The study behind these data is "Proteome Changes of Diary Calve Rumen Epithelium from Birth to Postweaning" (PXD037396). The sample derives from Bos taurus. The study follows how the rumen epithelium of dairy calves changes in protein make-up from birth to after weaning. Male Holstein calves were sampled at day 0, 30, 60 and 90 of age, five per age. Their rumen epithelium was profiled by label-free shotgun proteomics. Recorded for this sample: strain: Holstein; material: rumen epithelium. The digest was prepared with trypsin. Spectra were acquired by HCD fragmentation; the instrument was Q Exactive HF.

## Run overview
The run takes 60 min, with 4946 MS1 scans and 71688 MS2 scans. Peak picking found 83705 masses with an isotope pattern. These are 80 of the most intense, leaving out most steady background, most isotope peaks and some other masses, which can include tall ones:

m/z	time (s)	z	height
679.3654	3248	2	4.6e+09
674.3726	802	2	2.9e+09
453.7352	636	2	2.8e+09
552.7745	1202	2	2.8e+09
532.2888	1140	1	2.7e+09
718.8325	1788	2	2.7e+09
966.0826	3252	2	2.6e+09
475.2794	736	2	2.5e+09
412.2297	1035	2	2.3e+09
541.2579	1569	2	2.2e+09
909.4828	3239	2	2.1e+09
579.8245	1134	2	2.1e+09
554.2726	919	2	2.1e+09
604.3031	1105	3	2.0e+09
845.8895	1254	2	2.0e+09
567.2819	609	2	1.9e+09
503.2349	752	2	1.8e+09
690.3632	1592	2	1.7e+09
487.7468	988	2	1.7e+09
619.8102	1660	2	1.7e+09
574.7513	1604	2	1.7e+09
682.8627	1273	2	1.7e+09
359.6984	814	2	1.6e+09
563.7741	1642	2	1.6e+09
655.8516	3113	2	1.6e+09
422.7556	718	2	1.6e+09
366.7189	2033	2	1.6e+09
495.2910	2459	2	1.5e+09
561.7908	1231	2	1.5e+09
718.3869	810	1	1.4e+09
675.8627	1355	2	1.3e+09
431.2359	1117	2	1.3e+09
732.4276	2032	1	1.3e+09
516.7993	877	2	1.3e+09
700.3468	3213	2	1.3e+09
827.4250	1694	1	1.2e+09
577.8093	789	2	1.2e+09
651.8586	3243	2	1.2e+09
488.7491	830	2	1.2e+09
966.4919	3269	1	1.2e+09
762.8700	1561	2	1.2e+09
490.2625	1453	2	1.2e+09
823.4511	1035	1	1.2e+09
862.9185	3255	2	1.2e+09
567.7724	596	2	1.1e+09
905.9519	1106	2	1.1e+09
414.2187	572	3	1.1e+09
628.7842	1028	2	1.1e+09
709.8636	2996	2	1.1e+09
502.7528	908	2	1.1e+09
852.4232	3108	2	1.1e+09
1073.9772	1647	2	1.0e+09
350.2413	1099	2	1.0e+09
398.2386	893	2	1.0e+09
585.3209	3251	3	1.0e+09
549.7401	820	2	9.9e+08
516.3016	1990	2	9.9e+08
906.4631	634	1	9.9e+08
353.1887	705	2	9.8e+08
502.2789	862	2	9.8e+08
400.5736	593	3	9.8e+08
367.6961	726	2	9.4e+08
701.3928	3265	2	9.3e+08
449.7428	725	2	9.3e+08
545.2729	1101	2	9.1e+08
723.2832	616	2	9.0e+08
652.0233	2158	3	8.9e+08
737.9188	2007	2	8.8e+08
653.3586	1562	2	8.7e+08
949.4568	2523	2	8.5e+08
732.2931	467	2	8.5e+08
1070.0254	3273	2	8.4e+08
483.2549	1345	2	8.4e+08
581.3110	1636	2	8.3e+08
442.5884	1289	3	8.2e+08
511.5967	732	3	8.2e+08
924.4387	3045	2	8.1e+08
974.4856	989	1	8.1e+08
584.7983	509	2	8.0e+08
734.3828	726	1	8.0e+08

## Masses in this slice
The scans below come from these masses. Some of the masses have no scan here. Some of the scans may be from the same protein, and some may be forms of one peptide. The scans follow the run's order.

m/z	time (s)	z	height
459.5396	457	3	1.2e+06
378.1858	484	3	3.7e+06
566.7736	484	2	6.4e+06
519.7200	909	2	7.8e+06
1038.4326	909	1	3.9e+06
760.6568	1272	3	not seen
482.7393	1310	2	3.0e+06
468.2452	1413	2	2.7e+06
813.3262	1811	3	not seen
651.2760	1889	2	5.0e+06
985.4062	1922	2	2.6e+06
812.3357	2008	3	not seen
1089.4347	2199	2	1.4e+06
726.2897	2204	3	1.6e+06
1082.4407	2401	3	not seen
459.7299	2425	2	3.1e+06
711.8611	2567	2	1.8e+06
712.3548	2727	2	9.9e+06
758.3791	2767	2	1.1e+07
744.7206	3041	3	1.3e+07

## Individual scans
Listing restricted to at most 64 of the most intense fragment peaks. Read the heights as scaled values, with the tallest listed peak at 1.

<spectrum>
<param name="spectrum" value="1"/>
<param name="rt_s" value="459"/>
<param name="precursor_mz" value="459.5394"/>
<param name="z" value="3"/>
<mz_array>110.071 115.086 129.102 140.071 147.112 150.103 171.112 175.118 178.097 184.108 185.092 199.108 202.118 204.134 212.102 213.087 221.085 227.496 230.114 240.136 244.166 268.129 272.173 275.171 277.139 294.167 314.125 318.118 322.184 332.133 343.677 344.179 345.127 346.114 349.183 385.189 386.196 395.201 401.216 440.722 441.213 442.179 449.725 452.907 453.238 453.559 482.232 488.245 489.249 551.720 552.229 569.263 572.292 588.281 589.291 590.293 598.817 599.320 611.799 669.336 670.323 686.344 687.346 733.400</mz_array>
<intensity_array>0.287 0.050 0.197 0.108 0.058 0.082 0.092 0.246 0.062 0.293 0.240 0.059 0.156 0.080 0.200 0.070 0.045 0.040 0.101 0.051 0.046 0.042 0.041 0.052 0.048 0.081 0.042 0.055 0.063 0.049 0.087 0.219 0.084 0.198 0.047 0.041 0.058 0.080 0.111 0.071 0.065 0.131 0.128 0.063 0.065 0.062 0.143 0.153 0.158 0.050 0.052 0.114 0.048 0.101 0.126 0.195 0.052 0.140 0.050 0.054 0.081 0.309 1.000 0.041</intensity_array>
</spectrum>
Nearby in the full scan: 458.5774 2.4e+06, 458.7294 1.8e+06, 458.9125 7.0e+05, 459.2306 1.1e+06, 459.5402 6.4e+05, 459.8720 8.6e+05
Best match: EKQDQC[+57.0215]HEFR (0.90)
Source protein: SPINK5 protein (SPINK5, A6QQG1)
Assigned peaks: 110.071 -> imm H; 175.118 -> y(1)+; 185.092 -> b(3)-NH3++; 240.136 -> b(2)-H2O+; 322.184 -> y(2)+; 386.196 -> b(3)+; 551.720 -> y(8)-NH3++; 588.281 -> y(4)+

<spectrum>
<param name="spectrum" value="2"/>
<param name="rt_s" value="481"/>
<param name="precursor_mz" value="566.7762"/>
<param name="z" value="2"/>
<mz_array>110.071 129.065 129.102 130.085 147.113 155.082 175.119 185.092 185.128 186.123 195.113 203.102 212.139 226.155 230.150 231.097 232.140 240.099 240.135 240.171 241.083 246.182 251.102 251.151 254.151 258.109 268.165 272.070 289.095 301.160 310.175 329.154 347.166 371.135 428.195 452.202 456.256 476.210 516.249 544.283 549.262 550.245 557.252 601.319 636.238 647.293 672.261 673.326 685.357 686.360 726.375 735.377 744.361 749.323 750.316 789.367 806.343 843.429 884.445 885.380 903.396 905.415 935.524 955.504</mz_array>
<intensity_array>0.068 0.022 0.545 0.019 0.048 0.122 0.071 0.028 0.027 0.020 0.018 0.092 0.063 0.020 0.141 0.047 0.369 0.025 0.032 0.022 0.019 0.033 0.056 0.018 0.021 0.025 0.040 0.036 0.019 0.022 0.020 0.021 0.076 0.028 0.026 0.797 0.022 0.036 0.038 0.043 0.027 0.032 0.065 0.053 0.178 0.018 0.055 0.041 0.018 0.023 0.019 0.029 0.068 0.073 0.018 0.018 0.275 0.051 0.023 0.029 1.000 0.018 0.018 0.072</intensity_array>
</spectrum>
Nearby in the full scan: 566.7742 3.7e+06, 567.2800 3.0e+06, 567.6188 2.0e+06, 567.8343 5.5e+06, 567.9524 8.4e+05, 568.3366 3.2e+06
Best match: TKPGIC[+57.0215]EN[+0.9840]GR (0.99)
Source protein: Fibrillin-1 (FBN1, P98133)
Assigned peaks: 155.082 -> PG internal; 175.119 -> y(1)+; 212.139 -> b(2)-H2O+; 226.155 -> KP internal; 230.150 -> b(2)+; 232.140 -> y(2)+; 268.165 -> PGI internal; 310.175 -> b(3)-NH3+; 329.154 -> y(3)-H2O+; 347.166 -> y(3)+; 428.195 -> PGIC[+57.0215] internal; 452.202 -> y(8)++; 476.210 -> y(4)+; 516.249 -> y(9)++; 636.238 -> y(5)+; 672.261 -> PGIC[+57.0215]EN[+0.9840] internal; 749.323 -> y(6)+; 806.343 -> y(7)+; 885.380 -> y(8)-H2O+; 903.396 -> y(8)+

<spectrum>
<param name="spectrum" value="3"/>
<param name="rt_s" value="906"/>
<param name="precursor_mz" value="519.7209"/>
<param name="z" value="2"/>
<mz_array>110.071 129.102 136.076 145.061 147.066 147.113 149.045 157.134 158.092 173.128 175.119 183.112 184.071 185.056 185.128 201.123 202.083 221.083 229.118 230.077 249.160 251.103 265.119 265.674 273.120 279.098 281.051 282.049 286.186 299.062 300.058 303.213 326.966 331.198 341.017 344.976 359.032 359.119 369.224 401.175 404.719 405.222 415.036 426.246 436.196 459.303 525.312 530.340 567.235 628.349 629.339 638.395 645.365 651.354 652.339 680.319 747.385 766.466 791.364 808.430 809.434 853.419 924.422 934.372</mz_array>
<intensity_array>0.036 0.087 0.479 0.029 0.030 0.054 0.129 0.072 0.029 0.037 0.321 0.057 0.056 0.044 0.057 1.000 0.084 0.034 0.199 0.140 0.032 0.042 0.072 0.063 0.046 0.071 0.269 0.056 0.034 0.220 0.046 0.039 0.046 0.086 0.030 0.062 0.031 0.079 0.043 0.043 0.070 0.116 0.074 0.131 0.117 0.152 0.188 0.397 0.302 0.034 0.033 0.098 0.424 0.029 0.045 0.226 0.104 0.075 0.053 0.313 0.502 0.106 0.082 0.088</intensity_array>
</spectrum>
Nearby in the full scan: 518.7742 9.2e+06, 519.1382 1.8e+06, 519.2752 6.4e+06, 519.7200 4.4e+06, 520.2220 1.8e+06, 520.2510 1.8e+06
Best match: NDELMC[+57.0215]TR (0.99)
Source protein: SPINK5 protein (SPINK5, A6QQG1)
Assigned peaks: 158.092 -> y(1)-NH3+; 175.119 -> y(1)+; 202.083 -> a(2)+; 230.077 -> b(2)+; 359.119 -> b(3)+; 436.196 -> y(3)+; 567.235 -> y(4)+; 680.319 -> y(5)+
Likely also present: DLYDAGVKR/2 at m/z 518.77, with 229.118 -> b(2)+; 303.213 -> y(2)+; 459.303 -> y(4)+; 530.340 -> y(5)+; 645.365 -> y(6)+; 808.430 -> y(7)+

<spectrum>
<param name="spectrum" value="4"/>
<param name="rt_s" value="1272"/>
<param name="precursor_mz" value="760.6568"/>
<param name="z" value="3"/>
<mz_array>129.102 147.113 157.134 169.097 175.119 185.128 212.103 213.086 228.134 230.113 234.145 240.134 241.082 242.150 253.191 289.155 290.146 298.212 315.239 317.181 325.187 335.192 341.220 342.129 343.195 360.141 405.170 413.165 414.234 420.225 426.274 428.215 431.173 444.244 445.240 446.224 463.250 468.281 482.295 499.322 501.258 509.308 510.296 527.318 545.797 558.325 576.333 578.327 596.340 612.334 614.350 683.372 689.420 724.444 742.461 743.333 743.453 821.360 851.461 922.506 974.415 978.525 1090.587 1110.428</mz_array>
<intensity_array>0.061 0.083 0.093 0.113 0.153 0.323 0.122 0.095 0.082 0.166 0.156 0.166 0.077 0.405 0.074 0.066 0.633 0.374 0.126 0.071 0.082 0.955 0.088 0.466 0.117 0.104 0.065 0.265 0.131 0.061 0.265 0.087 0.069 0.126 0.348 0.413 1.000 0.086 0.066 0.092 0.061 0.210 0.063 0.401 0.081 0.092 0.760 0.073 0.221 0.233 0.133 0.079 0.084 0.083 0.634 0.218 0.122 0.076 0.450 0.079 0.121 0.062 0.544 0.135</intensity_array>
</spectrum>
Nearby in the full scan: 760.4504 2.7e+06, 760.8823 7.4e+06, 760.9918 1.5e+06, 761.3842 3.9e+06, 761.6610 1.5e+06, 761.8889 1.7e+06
Best match: GYIGTHC[+57.0215]GQPVC[+57.0215]ESGC[+57.0215]LN[+0.9840]GGR (0.40); else something else (0.60)
Source protein: Fibrillin-1 (FBN1, P98133), if the peptide is right
Assigned peaks: 175.119 -> y(1)+; 821.360 -> y(8)+; 974.415 -> b(9)+; 1110.428 -> y(10)+

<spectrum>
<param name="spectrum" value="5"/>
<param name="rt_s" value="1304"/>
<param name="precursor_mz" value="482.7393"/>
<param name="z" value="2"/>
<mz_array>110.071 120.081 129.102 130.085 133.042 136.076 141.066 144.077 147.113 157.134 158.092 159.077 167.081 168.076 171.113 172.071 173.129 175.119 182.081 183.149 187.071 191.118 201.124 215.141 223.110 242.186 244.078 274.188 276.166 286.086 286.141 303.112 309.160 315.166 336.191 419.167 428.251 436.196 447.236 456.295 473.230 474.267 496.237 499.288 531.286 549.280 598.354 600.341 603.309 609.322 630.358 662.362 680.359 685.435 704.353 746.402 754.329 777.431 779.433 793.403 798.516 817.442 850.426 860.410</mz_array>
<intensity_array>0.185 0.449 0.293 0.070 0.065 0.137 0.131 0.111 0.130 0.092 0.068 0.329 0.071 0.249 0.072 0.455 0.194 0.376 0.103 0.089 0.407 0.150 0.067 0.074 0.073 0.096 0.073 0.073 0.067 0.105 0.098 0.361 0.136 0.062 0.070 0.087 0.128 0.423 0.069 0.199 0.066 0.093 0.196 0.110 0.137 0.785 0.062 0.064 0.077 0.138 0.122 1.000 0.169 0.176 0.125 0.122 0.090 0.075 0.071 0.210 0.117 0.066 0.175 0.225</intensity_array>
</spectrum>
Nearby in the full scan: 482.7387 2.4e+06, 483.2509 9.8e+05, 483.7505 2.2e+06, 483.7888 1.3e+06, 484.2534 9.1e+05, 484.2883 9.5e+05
Best match: NGMLIC[+57.0215]TR (0.99)
Source protein: SPINK5 protein (SPINK5, A6QQG1)
Assigned peaks: 133.042 -> imm C(cam); 144.077 -> a(2)+; 158.092 -> y(1)-NH3+; 172.071 -> b(2)+; 175.119 -> y(1)+; 276.166 -> y(2)+; 286.086 -> b(3)-NH3+; 303.112 -> b(3)+; 419.167 -> y(3)-NH3+; 436.196 -> y(3)+; 549.280 -> y(4)+; 662.362 -> y(5)+; 793.403 -> y(6)+; 850.426 -> y(7)+

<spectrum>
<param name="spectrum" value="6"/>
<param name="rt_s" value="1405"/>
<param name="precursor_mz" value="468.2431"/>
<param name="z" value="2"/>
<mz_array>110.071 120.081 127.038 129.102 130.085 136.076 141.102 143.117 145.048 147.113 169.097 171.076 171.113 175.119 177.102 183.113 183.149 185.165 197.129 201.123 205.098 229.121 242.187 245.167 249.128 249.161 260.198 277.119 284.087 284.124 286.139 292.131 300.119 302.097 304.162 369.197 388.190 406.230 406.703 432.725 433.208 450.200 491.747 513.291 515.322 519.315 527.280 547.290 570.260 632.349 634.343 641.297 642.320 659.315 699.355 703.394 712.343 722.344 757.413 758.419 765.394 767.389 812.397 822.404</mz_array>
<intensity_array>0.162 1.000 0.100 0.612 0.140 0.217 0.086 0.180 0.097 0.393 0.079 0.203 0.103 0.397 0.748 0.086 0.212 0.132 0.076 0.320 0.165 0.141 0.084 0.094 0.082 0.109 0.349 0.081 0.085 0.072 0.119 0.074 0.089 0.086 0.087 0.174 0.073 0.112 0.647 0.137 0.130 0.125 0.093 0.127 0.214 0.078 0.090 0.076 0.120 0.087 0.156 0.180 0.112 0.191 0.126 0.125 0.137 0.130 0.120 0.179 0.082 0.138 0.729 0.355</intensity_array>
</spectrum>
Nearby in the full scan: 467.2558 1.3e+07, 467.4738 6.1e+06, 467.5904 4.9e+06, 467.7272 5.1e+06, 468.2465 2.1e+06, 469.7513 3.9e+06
Best match: LGMDISATK (0.90)
Source protein: Phenylalanine--tRNA ligase beta subunit (FARSB, A0AAF6DLW2)
Assigned peaks: 129.102 -> y(1)-H2O+; 130.085 -> y(1)-NH3+; 143.117 -> a(2)+; 147.113 -> y(1)+; 171.113 -> b(2)+; 406.230 -> y(4)+; 519.315 -> y(5)+; 634.343 -> y(6)+; 822.404 -> y(8)+

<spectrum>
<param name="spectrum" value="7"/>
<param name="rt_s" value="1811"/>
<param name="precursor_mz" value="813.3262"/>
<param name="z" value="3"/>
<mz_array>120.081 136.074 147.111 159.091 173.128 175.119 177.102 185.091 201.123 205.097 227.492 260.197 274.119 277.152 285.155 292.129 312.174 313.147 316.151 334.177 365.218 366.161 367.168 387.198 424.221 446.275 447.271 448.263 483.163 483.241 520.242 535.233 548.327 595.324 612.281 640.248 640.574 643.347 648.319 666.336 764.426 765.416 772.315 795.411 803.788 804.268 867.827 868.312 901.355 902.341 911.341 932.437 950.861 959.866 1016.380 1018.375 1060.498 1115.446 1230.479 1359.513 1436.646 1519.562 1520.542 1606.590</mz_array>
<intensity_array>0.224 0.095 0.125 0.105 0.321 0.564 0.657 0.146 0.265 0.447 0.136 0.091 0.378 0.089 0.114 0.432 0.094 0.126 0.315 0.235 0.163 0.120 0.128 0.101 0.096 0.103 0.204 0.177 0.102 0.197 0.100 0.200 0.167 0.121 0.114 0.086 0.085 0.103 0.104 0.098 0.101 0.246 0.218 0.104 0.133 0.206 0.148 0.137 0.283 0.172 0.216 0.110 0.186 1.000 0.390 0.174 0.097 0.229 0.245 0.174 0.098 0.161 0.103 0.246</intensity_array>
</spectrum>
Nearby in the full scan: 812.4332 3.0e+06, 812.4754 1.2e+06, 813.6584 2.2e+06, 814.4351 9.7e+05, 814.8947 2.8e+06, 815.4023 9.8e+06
Best match: GFSLDPSGASC[+57.0215]EDVDEC[+57.0215]EGNHR (0.99)
Source protein: Fibrillin-1 (FBN1, P98133)
Assigned peaks: 120.081 -> imm F; 173.128 -> SL-CO internal; 175.119 -> y(1)+; 177.102 -> a(2)+; 185.091 -> PS internal; 201.123 -> SL internal; 205.097 -> b(2)+; 274.119 -> b(3)-H2O+; 292.129 -> b(3)+; 312.174 -> y(2)+; 313.147 -> PSGA internal; 316.151 -> SLD internal; 387.198 -> b(4)-H2O+; 483.241 -> y(4)+; 520.242 -> b(5)+; 612.281 -> y(5)+; 772.315 -> y(6)+; 803.788 -> y(13)++; 867.827 -> y(15)++; 901.355 -> y(7)+; 902.341 -> y(16)-H2O++; 911.341 -> y(16)++; 950.861 -> y(17)-H2O++; 959.866 -> y(17)++; 1016.380 -> y(8)+; 1115.446 -> y(9)+; 1230.479 -> y(10)+; 1359.513 -> y(11)+; 1519.562 -> y(12)+; 1606.590 -> y(13)+

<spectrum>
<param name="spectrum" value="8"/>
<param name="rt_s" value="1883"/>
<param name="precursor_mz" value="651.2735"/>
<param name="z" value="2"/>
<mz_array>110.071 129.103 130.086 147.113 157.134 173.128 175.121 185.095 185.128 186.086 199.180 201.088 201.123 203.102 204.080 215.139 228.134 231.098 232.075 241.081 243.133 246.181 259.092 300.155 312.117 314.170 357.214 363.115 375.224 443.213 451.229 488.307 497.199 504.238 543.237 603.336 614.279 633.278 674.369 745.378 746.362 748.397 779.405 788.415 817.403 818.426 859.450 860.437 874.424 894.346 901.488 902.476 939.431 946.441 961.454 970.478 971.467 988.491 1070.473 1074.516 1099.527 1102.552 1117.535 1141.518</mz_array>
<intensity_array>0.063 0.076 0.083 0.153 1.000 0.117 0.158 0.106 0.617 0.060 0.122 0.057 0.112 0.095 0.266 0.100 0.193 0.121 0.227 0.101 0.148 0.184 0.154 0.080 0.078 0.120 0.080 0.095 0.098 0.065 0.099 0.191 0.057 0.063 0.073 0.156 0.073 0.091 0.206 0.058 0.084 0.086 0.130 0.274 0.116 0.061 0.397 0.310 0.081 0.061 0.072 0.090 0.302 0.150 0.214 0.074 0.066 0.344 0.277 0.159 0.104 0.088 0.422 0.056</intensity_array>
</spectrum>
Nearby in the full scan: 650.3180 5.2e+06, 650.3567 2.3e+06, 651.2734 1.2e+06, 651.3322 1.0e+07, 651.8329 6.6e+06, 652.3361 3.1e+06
Best match: C[+57.0215]AMC[+57.0215]QSIFER (0.99)
Source protein: SPINK5 protein (SPINK5, A6QQG1)
Assigned peaks: 175.121 -> y(1)+; 204.080 -> a(2)+; 232.075 -> b(2)+; 363.115 -> b(3)+; 451.229 -> y(3)+; 779.405 -> y(6)+; 939.431 -> y(7)+; 1070.473 -> y(8)+; 1141.518 -> y(9)+

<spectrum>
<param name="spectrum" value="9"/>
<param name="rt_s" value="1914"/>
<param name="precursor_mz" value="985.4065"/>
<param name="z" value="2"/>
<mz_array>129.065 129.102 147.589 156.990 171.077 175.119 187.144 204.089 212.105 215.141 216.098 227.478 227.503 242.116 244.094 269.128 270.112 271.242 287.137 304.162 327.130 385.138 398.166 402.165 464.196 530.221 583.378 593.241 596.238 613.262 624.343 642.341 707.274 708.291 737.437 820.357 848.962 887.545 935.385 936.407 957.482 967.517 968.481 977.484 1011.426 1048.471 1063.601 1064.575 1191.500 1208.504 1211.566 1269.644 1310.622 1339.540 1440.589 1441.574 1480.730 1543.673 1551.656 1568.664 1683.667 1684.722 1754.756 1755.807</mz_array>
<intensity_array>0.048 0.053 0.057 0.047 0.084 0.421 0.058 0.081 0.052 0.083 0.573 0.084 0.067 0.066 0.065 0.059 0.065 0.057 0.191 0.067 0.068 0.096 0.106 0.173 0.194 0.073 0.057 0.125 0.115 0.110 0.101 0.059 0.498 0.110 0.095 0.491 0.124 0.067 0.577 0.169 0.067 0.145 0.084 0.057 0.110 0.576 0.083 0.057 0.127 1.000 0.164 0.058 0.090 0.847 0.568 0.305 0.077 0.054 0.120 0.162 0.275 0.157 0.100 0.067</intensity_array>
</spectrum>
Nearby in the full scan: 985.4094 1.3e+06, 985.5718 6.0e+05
Best match: TNADQTMC[+57.0215]LDINEC[+57.0215]ER (0.99)
Source protein: Fibrillin-1 (FBN1, P98133)
Assigned peaks: 175.119 -> y(1)+; 216.098 -> b(2)+; 244.094 -> DQ internal; 269.128 -> b(3)-H2O+; 270.112 -> b(3)-NH3+; 287.137 -> b(3)+; 304.162 -> y(2)+; 385.138 -> b(4)-NH3+; 402.165 -> b(4)+; 464.196 -> y(3)+; 530.221 -> b(5)+; 593.241 -> y(4)+; 596.238 -> y(9)-NH3++; 613.262 -> b(6)-H2O+; 707.274 -> y(5)+; 820.357 -> y(6)+; 935.385 -> y(7)+; 1048.471 -> y(8)+; 1191.500 -> y(9)-NH3+; 1208.504 -> y(9)+; 1339.540 -> y(10)+; 1440.589 -> y(11)+; 1568.664 -> y(12)+; 1683.667 -> y(13)+

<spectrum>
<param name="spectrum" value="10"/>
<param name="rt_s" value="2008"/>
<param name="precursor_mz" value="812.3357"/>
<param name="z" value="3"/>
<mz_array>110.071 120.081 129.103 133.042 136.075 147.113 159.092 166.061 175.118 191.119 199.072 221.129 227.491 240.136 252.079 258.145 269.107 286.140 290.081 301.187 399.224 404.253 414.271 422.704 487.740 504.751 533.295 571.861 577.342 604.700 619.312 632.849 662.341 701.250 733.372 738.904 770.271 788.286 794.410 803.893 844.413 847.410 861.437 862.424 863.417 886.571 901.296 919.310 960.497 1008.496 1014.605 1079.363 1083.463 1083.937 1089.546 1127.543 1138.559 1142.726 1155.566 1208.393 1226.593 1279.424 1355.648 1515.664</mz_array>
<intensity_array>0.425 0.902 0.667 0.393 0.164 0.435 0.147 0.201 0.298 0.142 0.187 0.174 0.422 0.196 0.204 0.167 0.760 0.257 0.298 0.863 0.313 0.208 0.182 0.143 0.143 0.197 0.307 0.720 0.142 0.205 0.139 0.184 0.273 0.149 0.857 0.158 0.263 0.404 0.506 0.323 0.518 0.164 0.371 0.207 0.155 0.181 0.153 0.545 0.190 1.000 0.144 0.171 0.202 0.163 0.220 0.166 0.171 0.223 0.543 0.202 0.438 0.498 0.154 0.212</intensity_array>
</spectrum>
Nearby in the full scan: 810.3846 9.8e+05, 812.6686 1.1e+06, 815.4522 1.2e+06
Best match: MHGNTC[+57.0215]SMC[+57.0215]EAFFQAEEKEK at M+1 (0.99)
Source protein: SPINK5 protein (SPINK5, A6QQG1)
Assigned peaks: 110.071 -> imm H; 120.081 -> imm F; 129.103 -> y(1)-H2O+; 133.042 -> imm C(cam); 147.113 -> y(1)+; 258.145 -> y(2)-H2O+; 269.107 -> b(2)+; 290.081 -> C[+57.0215]E internal; 404.253 -> y(3)+; 422.704 -> y(7)-NH3++; 504.751 -> y(8)++; 533.295 -> y(4)+; 604.700 -> b(10)++; 662.341 -> y(5)+; 701.250 -> b(6)+; 733.372 -> y(6)+; 770.271 -> b(7)-H2O+; 788.286 -> b(7)+; 844.413 -> y(7)-NH3+; 861.437 -> y(7)+; 901.296 -> b(8)-H2O+; 919.310 -> b(8)+; 1008.496 -> y(8)+; 1079.363 -> b(9)+; 1083.463 -> y(18)++; 1138.559 -> y(9)-NH3+; 1155.566 -> y(9)+; 1208.393 -> b(10)+; 1226.593 -> y(10)+; 1279.424 -> b(11)+; 1355.648 -> y(11)+; 1515.664 -> y(12)+

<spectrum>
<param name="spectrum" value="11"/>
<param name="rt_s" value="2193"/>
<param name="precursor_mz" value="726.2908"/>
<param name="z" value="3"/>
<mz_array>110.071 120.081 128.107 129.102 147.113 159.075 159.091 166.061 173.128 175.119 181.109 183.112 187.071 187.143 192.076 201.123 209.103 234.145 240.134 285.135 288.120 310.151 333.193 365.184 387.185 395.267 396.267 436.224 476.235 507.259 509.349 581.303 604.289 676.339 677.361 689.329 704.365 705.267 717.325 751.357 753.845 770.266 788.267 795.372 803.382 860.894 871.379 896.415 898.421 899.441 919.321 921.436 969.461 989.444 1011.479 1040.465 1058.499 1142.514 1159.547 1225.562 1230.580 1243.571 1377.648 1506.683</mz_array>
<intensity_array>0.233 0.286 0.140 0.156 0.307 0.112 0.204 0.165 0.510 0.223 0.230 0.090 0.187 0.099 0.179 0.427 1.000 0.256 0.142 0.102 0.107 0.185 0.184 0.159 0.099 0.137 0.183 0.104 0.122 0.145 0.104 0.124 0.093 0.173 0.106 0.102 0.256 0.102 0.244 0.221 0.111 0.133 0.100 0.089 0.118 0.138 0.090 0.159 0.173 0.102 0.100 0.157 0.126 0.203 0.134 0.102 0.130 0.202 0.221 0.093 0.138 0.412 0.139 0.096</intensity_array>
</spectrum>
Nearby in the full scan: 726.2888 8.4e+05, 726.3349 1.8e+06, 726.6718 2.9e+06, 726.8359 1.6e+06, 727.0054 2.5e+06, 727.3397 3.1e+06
Best match: MHGNTC[+57.0215]SMC[+57.0215]EAFFQAEEK (0.90)
Source protein: SPINK5 protein (SPINK5, A6QQG1)
Assigned peaks: 110.071 -> imm H; 120.081 -> imm F; 129.102 -> y(1)-H2O+; 147.113 -> y(1)+; 387.185 -> y(3)-H2O+; 476.235 -> y(4)+; 604.289 -> y(5)+; 751.357 -> y(6)+; 770.266 -> b(7)-H2O+; 788.267 -> b(7)+; 898.421 -> y(7)+; 919.321 -> b(8)+; 969.461 -> y(8)+

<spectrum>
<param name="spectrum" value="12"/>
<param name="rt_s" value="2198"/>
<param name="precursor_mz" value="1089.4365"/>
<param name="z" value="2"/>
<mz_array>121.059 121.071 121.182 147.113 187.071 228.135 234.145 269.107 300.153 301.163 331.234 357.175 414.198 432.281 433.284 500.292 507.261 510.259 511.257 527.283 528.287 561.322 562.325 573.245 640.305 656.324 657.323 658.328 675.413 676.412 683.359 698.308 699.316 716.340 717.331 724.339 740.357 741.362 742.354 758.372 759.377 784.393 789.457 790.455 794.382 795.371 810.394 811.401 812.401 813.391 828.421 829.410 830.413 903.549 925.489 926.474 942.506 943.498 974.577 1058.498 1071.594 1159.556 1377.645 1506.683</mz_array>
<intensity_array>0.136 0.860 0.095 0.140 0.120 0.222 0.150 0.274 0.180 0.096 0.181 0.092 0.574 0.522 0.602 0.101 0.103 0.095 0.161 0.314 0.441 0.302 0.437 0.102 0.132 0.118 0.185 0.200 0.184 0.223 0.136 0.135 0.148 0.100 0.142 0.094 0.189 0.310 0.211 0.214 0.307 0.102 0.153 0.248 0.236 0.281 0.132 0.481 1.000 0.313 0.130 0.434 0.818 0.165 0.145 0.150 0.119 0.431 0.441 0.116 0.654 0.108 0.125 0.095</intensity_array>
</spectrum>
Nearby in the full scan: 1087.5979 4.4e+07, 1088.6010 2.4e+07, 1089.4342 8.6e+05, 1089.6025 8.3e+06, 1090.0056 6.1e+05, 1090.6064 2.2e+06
Best match: no peptide assigned

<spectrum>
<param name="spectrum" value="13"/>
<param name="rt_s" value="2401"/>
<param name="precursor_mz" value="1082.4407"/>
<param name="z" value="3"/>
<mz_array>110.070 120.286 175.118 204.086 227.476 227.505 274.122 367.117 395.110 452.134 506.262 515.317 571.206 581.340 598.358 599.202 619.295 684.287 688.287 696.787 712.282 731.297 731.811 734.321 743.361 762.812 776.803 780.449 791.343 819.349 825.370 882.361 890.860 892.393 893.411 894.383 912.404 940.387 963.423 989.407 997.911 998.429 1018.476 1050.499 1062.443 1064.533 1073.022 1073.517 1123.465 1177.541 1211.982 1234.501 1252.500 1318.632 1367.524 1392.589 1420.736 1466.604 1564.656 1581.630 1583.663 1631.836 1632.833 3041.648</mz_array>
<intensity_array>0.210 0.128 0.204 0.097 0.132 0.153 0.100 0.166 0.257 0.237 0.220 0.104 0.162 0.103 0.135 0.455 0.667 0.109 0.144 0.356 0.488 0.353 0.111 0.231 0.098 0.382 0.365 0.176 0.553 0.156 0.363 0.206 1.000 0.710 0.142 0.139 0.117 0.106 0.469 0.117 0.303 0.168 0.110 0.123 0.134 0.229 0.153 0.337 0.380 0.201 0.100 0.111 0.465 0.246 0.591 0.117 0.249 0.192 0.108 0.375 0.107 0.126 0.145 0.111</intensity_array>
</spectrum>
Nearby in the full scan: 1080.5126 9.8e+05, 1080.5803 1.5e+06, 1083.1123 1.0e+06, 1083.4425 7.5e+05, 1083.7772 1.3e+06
Best match: C[+57.0215]N[-17.0265]HGFILSHNNDC[+57.0215]IDVDEC[+57.0215]ATGNGNLC[+57.0215]R (0.75); else something else (0.25)
Source protein: Fibrillin-1 (FBN1, P98133), if the peptide is right
Assigned peaks: 110.070 -> imm H; 175.118 -> y(1)+; 274.122 -> C[+57.0215]I internal; 367.117 -> a(3)+; 395.110 -> b(3)+; 452.134 -> b(4)+; 571.206 -> a(5)+; 599.202 -> b(5)+; 619.295 -> y(5)+; 684.287 -> a(6)+; 688.287 -> b(12)-NH3++; 696.787 -> b(12)++; 712.282 -> b(6)+; 776.803 -> b(13)++; 825.370 -> b(7)+; 882.361 -> b(15)-NH3++; 890.860 -> b(15)++; 894.383 -> b(8)-H2O+; 912.404 -> b(8)+; 940.387 -> b(16)++; 989.407 -> b(17)-NH3++; 997.911 -> b(17)++; 1062.443 -> b(18)++; 1234.501 -> y(11)-NH3+; 1392.589 -> b(12)+

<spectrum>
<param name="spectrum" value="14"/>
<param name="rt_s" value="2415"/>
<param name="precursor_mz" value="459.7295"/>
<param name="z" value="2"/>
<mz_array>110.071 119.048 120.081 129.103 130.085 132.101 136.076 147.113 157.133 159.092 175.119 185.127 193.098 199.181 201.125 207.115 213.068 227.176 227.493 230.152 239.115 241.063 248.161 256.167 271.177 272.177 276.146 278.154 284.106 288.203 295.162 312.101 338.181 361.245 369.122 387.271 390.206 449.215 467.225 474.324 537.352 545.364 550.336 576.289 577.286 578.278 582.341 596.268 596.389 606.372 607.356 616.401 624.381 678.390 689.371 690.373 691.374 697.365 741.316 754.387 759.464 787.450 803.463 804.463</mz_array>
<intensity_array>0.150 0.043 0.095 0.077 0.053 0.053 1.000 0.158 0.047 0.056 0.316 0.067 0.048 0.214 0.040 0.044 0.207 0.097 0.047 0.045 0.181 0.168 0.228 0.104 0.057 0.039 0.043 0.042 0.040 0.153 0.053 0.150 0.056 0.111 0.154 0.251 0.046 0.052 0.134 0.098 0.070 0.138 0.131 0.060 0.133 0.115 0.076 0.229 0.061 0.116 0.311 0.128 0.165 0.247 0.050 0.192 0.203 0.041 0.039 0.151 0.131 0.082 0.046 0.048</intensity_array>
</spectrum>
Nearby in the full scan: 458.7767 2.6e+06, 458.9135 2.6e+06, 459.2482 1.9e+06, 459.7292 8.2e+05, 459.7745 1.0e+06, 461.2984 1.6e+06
Best match: C[+39.9949]PAGYVLR (0.75); else something else (0.25)
Source protein: Fibrillin-1 (FBN1, P98133), if the peptide is right
Assigned peaks: 136.076 -> imm Y; 175.119 -> y(1)+; 213.068 -> a(2)+; 241.063 -> b(2)+; 271.177 -> y(2)-NH3+; 284.106 -> a(3)+; 288.203 -> y(2)+; 312.101 -> b(3)+; 369.122 -> b(4)+; 387.271 -> y(3)+; 550.336 -> y(4)+; 607.356 -> y(5)+; 678.390 -> y(6)+

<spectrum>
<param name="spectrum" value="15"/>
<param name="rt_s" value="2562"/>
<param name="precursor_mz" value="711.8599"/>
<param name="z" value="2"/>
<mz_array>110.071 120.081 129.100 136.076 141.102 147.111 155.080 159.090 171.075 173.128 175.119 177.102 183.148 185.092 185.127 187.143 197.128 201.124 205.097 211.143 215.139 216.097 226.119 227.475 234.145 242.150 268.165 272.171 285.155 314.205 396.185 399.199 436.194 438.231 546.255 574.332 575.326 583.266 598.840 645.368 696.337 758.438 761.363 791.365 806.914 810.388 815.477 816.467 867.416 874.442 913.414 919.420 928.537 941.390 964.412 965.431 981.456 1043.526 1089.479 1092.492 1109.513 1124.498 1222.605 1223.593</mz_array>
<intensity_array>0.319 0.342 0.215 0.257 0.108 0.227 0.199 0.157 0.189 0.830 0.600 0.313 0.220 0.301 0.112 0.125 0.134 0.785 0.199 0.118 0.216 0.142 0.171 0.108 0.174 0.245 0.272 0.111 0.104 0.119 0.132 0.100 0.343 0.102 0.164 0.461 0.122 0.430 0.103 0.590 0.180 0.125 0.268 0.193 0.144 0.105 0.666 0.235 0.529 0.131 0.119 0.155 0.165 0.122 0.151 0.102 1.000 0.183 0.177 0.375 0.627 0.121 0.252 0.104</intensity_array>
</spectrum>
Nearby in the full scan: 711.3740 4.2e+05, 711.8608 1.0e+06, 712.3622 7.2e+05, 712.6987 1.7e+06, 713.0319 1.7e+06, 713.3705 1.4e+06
Best match: SLLQNGNLFC[+57.0215]TR (0.99)
Source protein: SPINK5 protein (SPINK5, A6QQG1)
Assigned peaks: 120.081 -> imm F; 173.128 -> a(2)+; 175.119 -> y(1)+; 201.124 -> b(2)+; 242.150 -> LQ internal; 285.155 -> GNL internal; 314.205 -> b(3)+; 399.199 -> NGNL internal; 436.194 -> y(3)+; 546.255 -> y(9)-H2O++; 583.266 -> y(4)+; 696.337 -> y(5)+; 810.388 -> y(6)+; 867.416 -> y(7)+; 964.412 -> y(8)-NH3+; 981.456 -> y(8)+; 1092.492 -> y(9)-NH3+; 1109.513 -> y(9)+; 1222.605 -> y(10)+

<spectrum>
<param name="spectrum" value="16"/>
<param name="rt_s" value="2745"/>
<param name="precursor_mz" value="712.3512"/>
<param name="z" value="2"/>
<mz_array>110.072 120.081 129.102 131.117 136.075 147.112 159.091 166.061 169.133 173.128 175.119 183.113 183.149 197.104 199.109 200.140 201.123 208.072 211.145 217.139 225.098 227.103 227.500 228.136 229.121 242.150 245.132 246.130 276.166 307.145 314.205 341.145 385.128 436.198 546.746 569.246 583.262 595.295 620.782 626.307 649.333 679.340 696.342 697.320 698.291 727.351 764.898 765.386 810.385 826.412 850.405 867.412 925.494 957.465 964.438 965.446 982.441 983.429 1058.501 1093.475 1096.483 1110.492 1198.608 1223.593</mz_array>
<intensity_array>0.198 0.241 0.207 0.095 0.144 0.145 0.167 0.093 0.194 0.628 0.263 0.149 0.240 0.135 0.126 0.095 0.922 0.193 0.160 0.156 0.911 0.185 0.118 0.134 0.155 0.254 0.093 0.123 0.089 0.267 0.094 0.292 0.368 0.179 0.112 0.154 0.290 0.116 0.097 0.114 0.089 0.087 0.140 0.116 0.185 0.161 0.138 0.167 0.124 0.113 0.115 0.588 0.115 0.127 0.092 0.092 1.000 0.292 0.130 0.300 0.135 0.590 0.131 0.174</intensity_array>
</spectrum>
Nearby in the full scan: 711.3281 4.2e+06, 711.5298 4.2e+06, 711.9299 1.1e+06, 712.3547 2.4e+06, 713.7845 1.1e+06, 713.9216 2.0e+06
Compared with scan 15, the neutral mass is about 0.98 Da heavier. The peaks in common include that scan's b(2)+, b(3)+, y(1)+, y(3)+, y(4)+, y(5)+, y(6)+ and y(7)+. Shifted by that mass: scan 15's y(8)+ to 982.441, y(9)+ to 1110.492, y(10)+ to 1223.593.
Best match: SLLQN[+0.9840]GNLFC[+57.0215]TR (0.99)
Source protein: SPINK5 protein (SPINK5, A6QQG1)
Assigned peaks: 120.081 -> imm F; 173.128 -> a(2)+; 175.119 -> y(1)+; 183.113 -> b(2)-H2O+; 201.123 -> b(2)+; 242.150 -> LQ internal; 276.166 -> y(2)+; 314.205 -> b(3)+; 436.198 -> y(3)+; 546.746 -> y(9)-H2O++; 583.262 -> y(4)+; 696.342 -> y(5)+; 810.385 -> y(6)+; 867.412 -> y(7)+; 964.438 -> y(8)-H2O+; 965.446 -> y(8)-H2O+ isotope; 982.441 -> y(8)+; 1093.475 -> y(9)-NH3+; 1110.492 -> y(9)+; 1223.593 -> y(10)+

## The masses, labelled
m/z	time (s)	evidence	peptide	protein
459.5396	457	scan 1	EKQDQC[+57.0215]HEFR	SPINK5
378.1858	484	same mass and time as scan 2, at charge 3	TKPGIC[+57.0215]EN[+0.9840]GR	FBN1
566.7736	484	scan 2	TKPGIC[+57.0215]EN[+0.9840]GR	FBN1
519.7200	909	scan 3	NDELMC[+57.0215]TR	SPINK5
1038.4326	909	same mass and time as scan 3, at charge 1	NDELMC[+57.0215]TR	SPINK5
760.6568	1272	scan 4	GYIGTHC[+57.0215]GQPVC[+57.0215]ESGC[+57.0215]LN[+0.9840]GGR (only a guess)	FBN1, if the peptide is right
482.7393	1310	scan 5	NGMLIC[+57.0215]TR	SPINK5
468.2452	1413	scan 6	LGMDISATK	FARSB
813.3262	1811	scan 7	GFSLDPSGASC[+57.0215]EDVDEC[+57.0215]EGNHR	FBN1
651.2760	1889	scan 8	C[+57.0215]AMC[+57.0215]QSIFER	SPINK5
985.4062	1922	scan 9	TNADQTMC[+57.0215]LDINEC[+57.0215]ER	FBN1
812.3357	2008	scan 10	MHGNTC[+57.0215]SMC[+57.0215]EAFFQAEEKEK at M+1	SPINK5
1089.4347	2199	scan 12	unknown	-
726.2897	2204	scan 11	MHGNTC[+57.0215]SMC[+57.0215]EAFFQAEEK	SPINK5
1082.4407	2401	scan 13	C[+57.0215]N[-17.0265]HGFILSHNNDC[+57.0215]IDVDEC[+57.0215]ATGNGNLC[+57.0215]R (uncertain)	FBN1, if the peptide is right
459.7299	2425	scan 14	C[+39.9949]PAGYVLR (uncertain)	FBN1, if the peptide is right
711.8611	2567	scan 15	SLLQNGNLFC[+57.0215]TR	SPINK5
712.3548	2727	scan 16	SLLQN[+0.9840]GNLFC[+57.0215]TR	SPINK5
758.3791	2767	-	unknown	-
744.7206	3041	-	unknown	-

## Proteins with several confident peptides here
- Scans 1, 3, 5, 8, 10, 11, 15 and 16: 7 peptides of SPINK5 protein (SPINK5, A6QQG1). These scans cover residues 330-349, 440-447, 643-654, 844-853, 882-891 and 955-962 of its 1091 residues.
- Scans 2, 7 and 9: 3 peptides of Fibrillin-1 (FBN1, P98133). These scans cover residues 1882-1897, 2297-2306 and 2555-2576 of its 2871 residues. Scans 4, 13 and 14 may belong here too.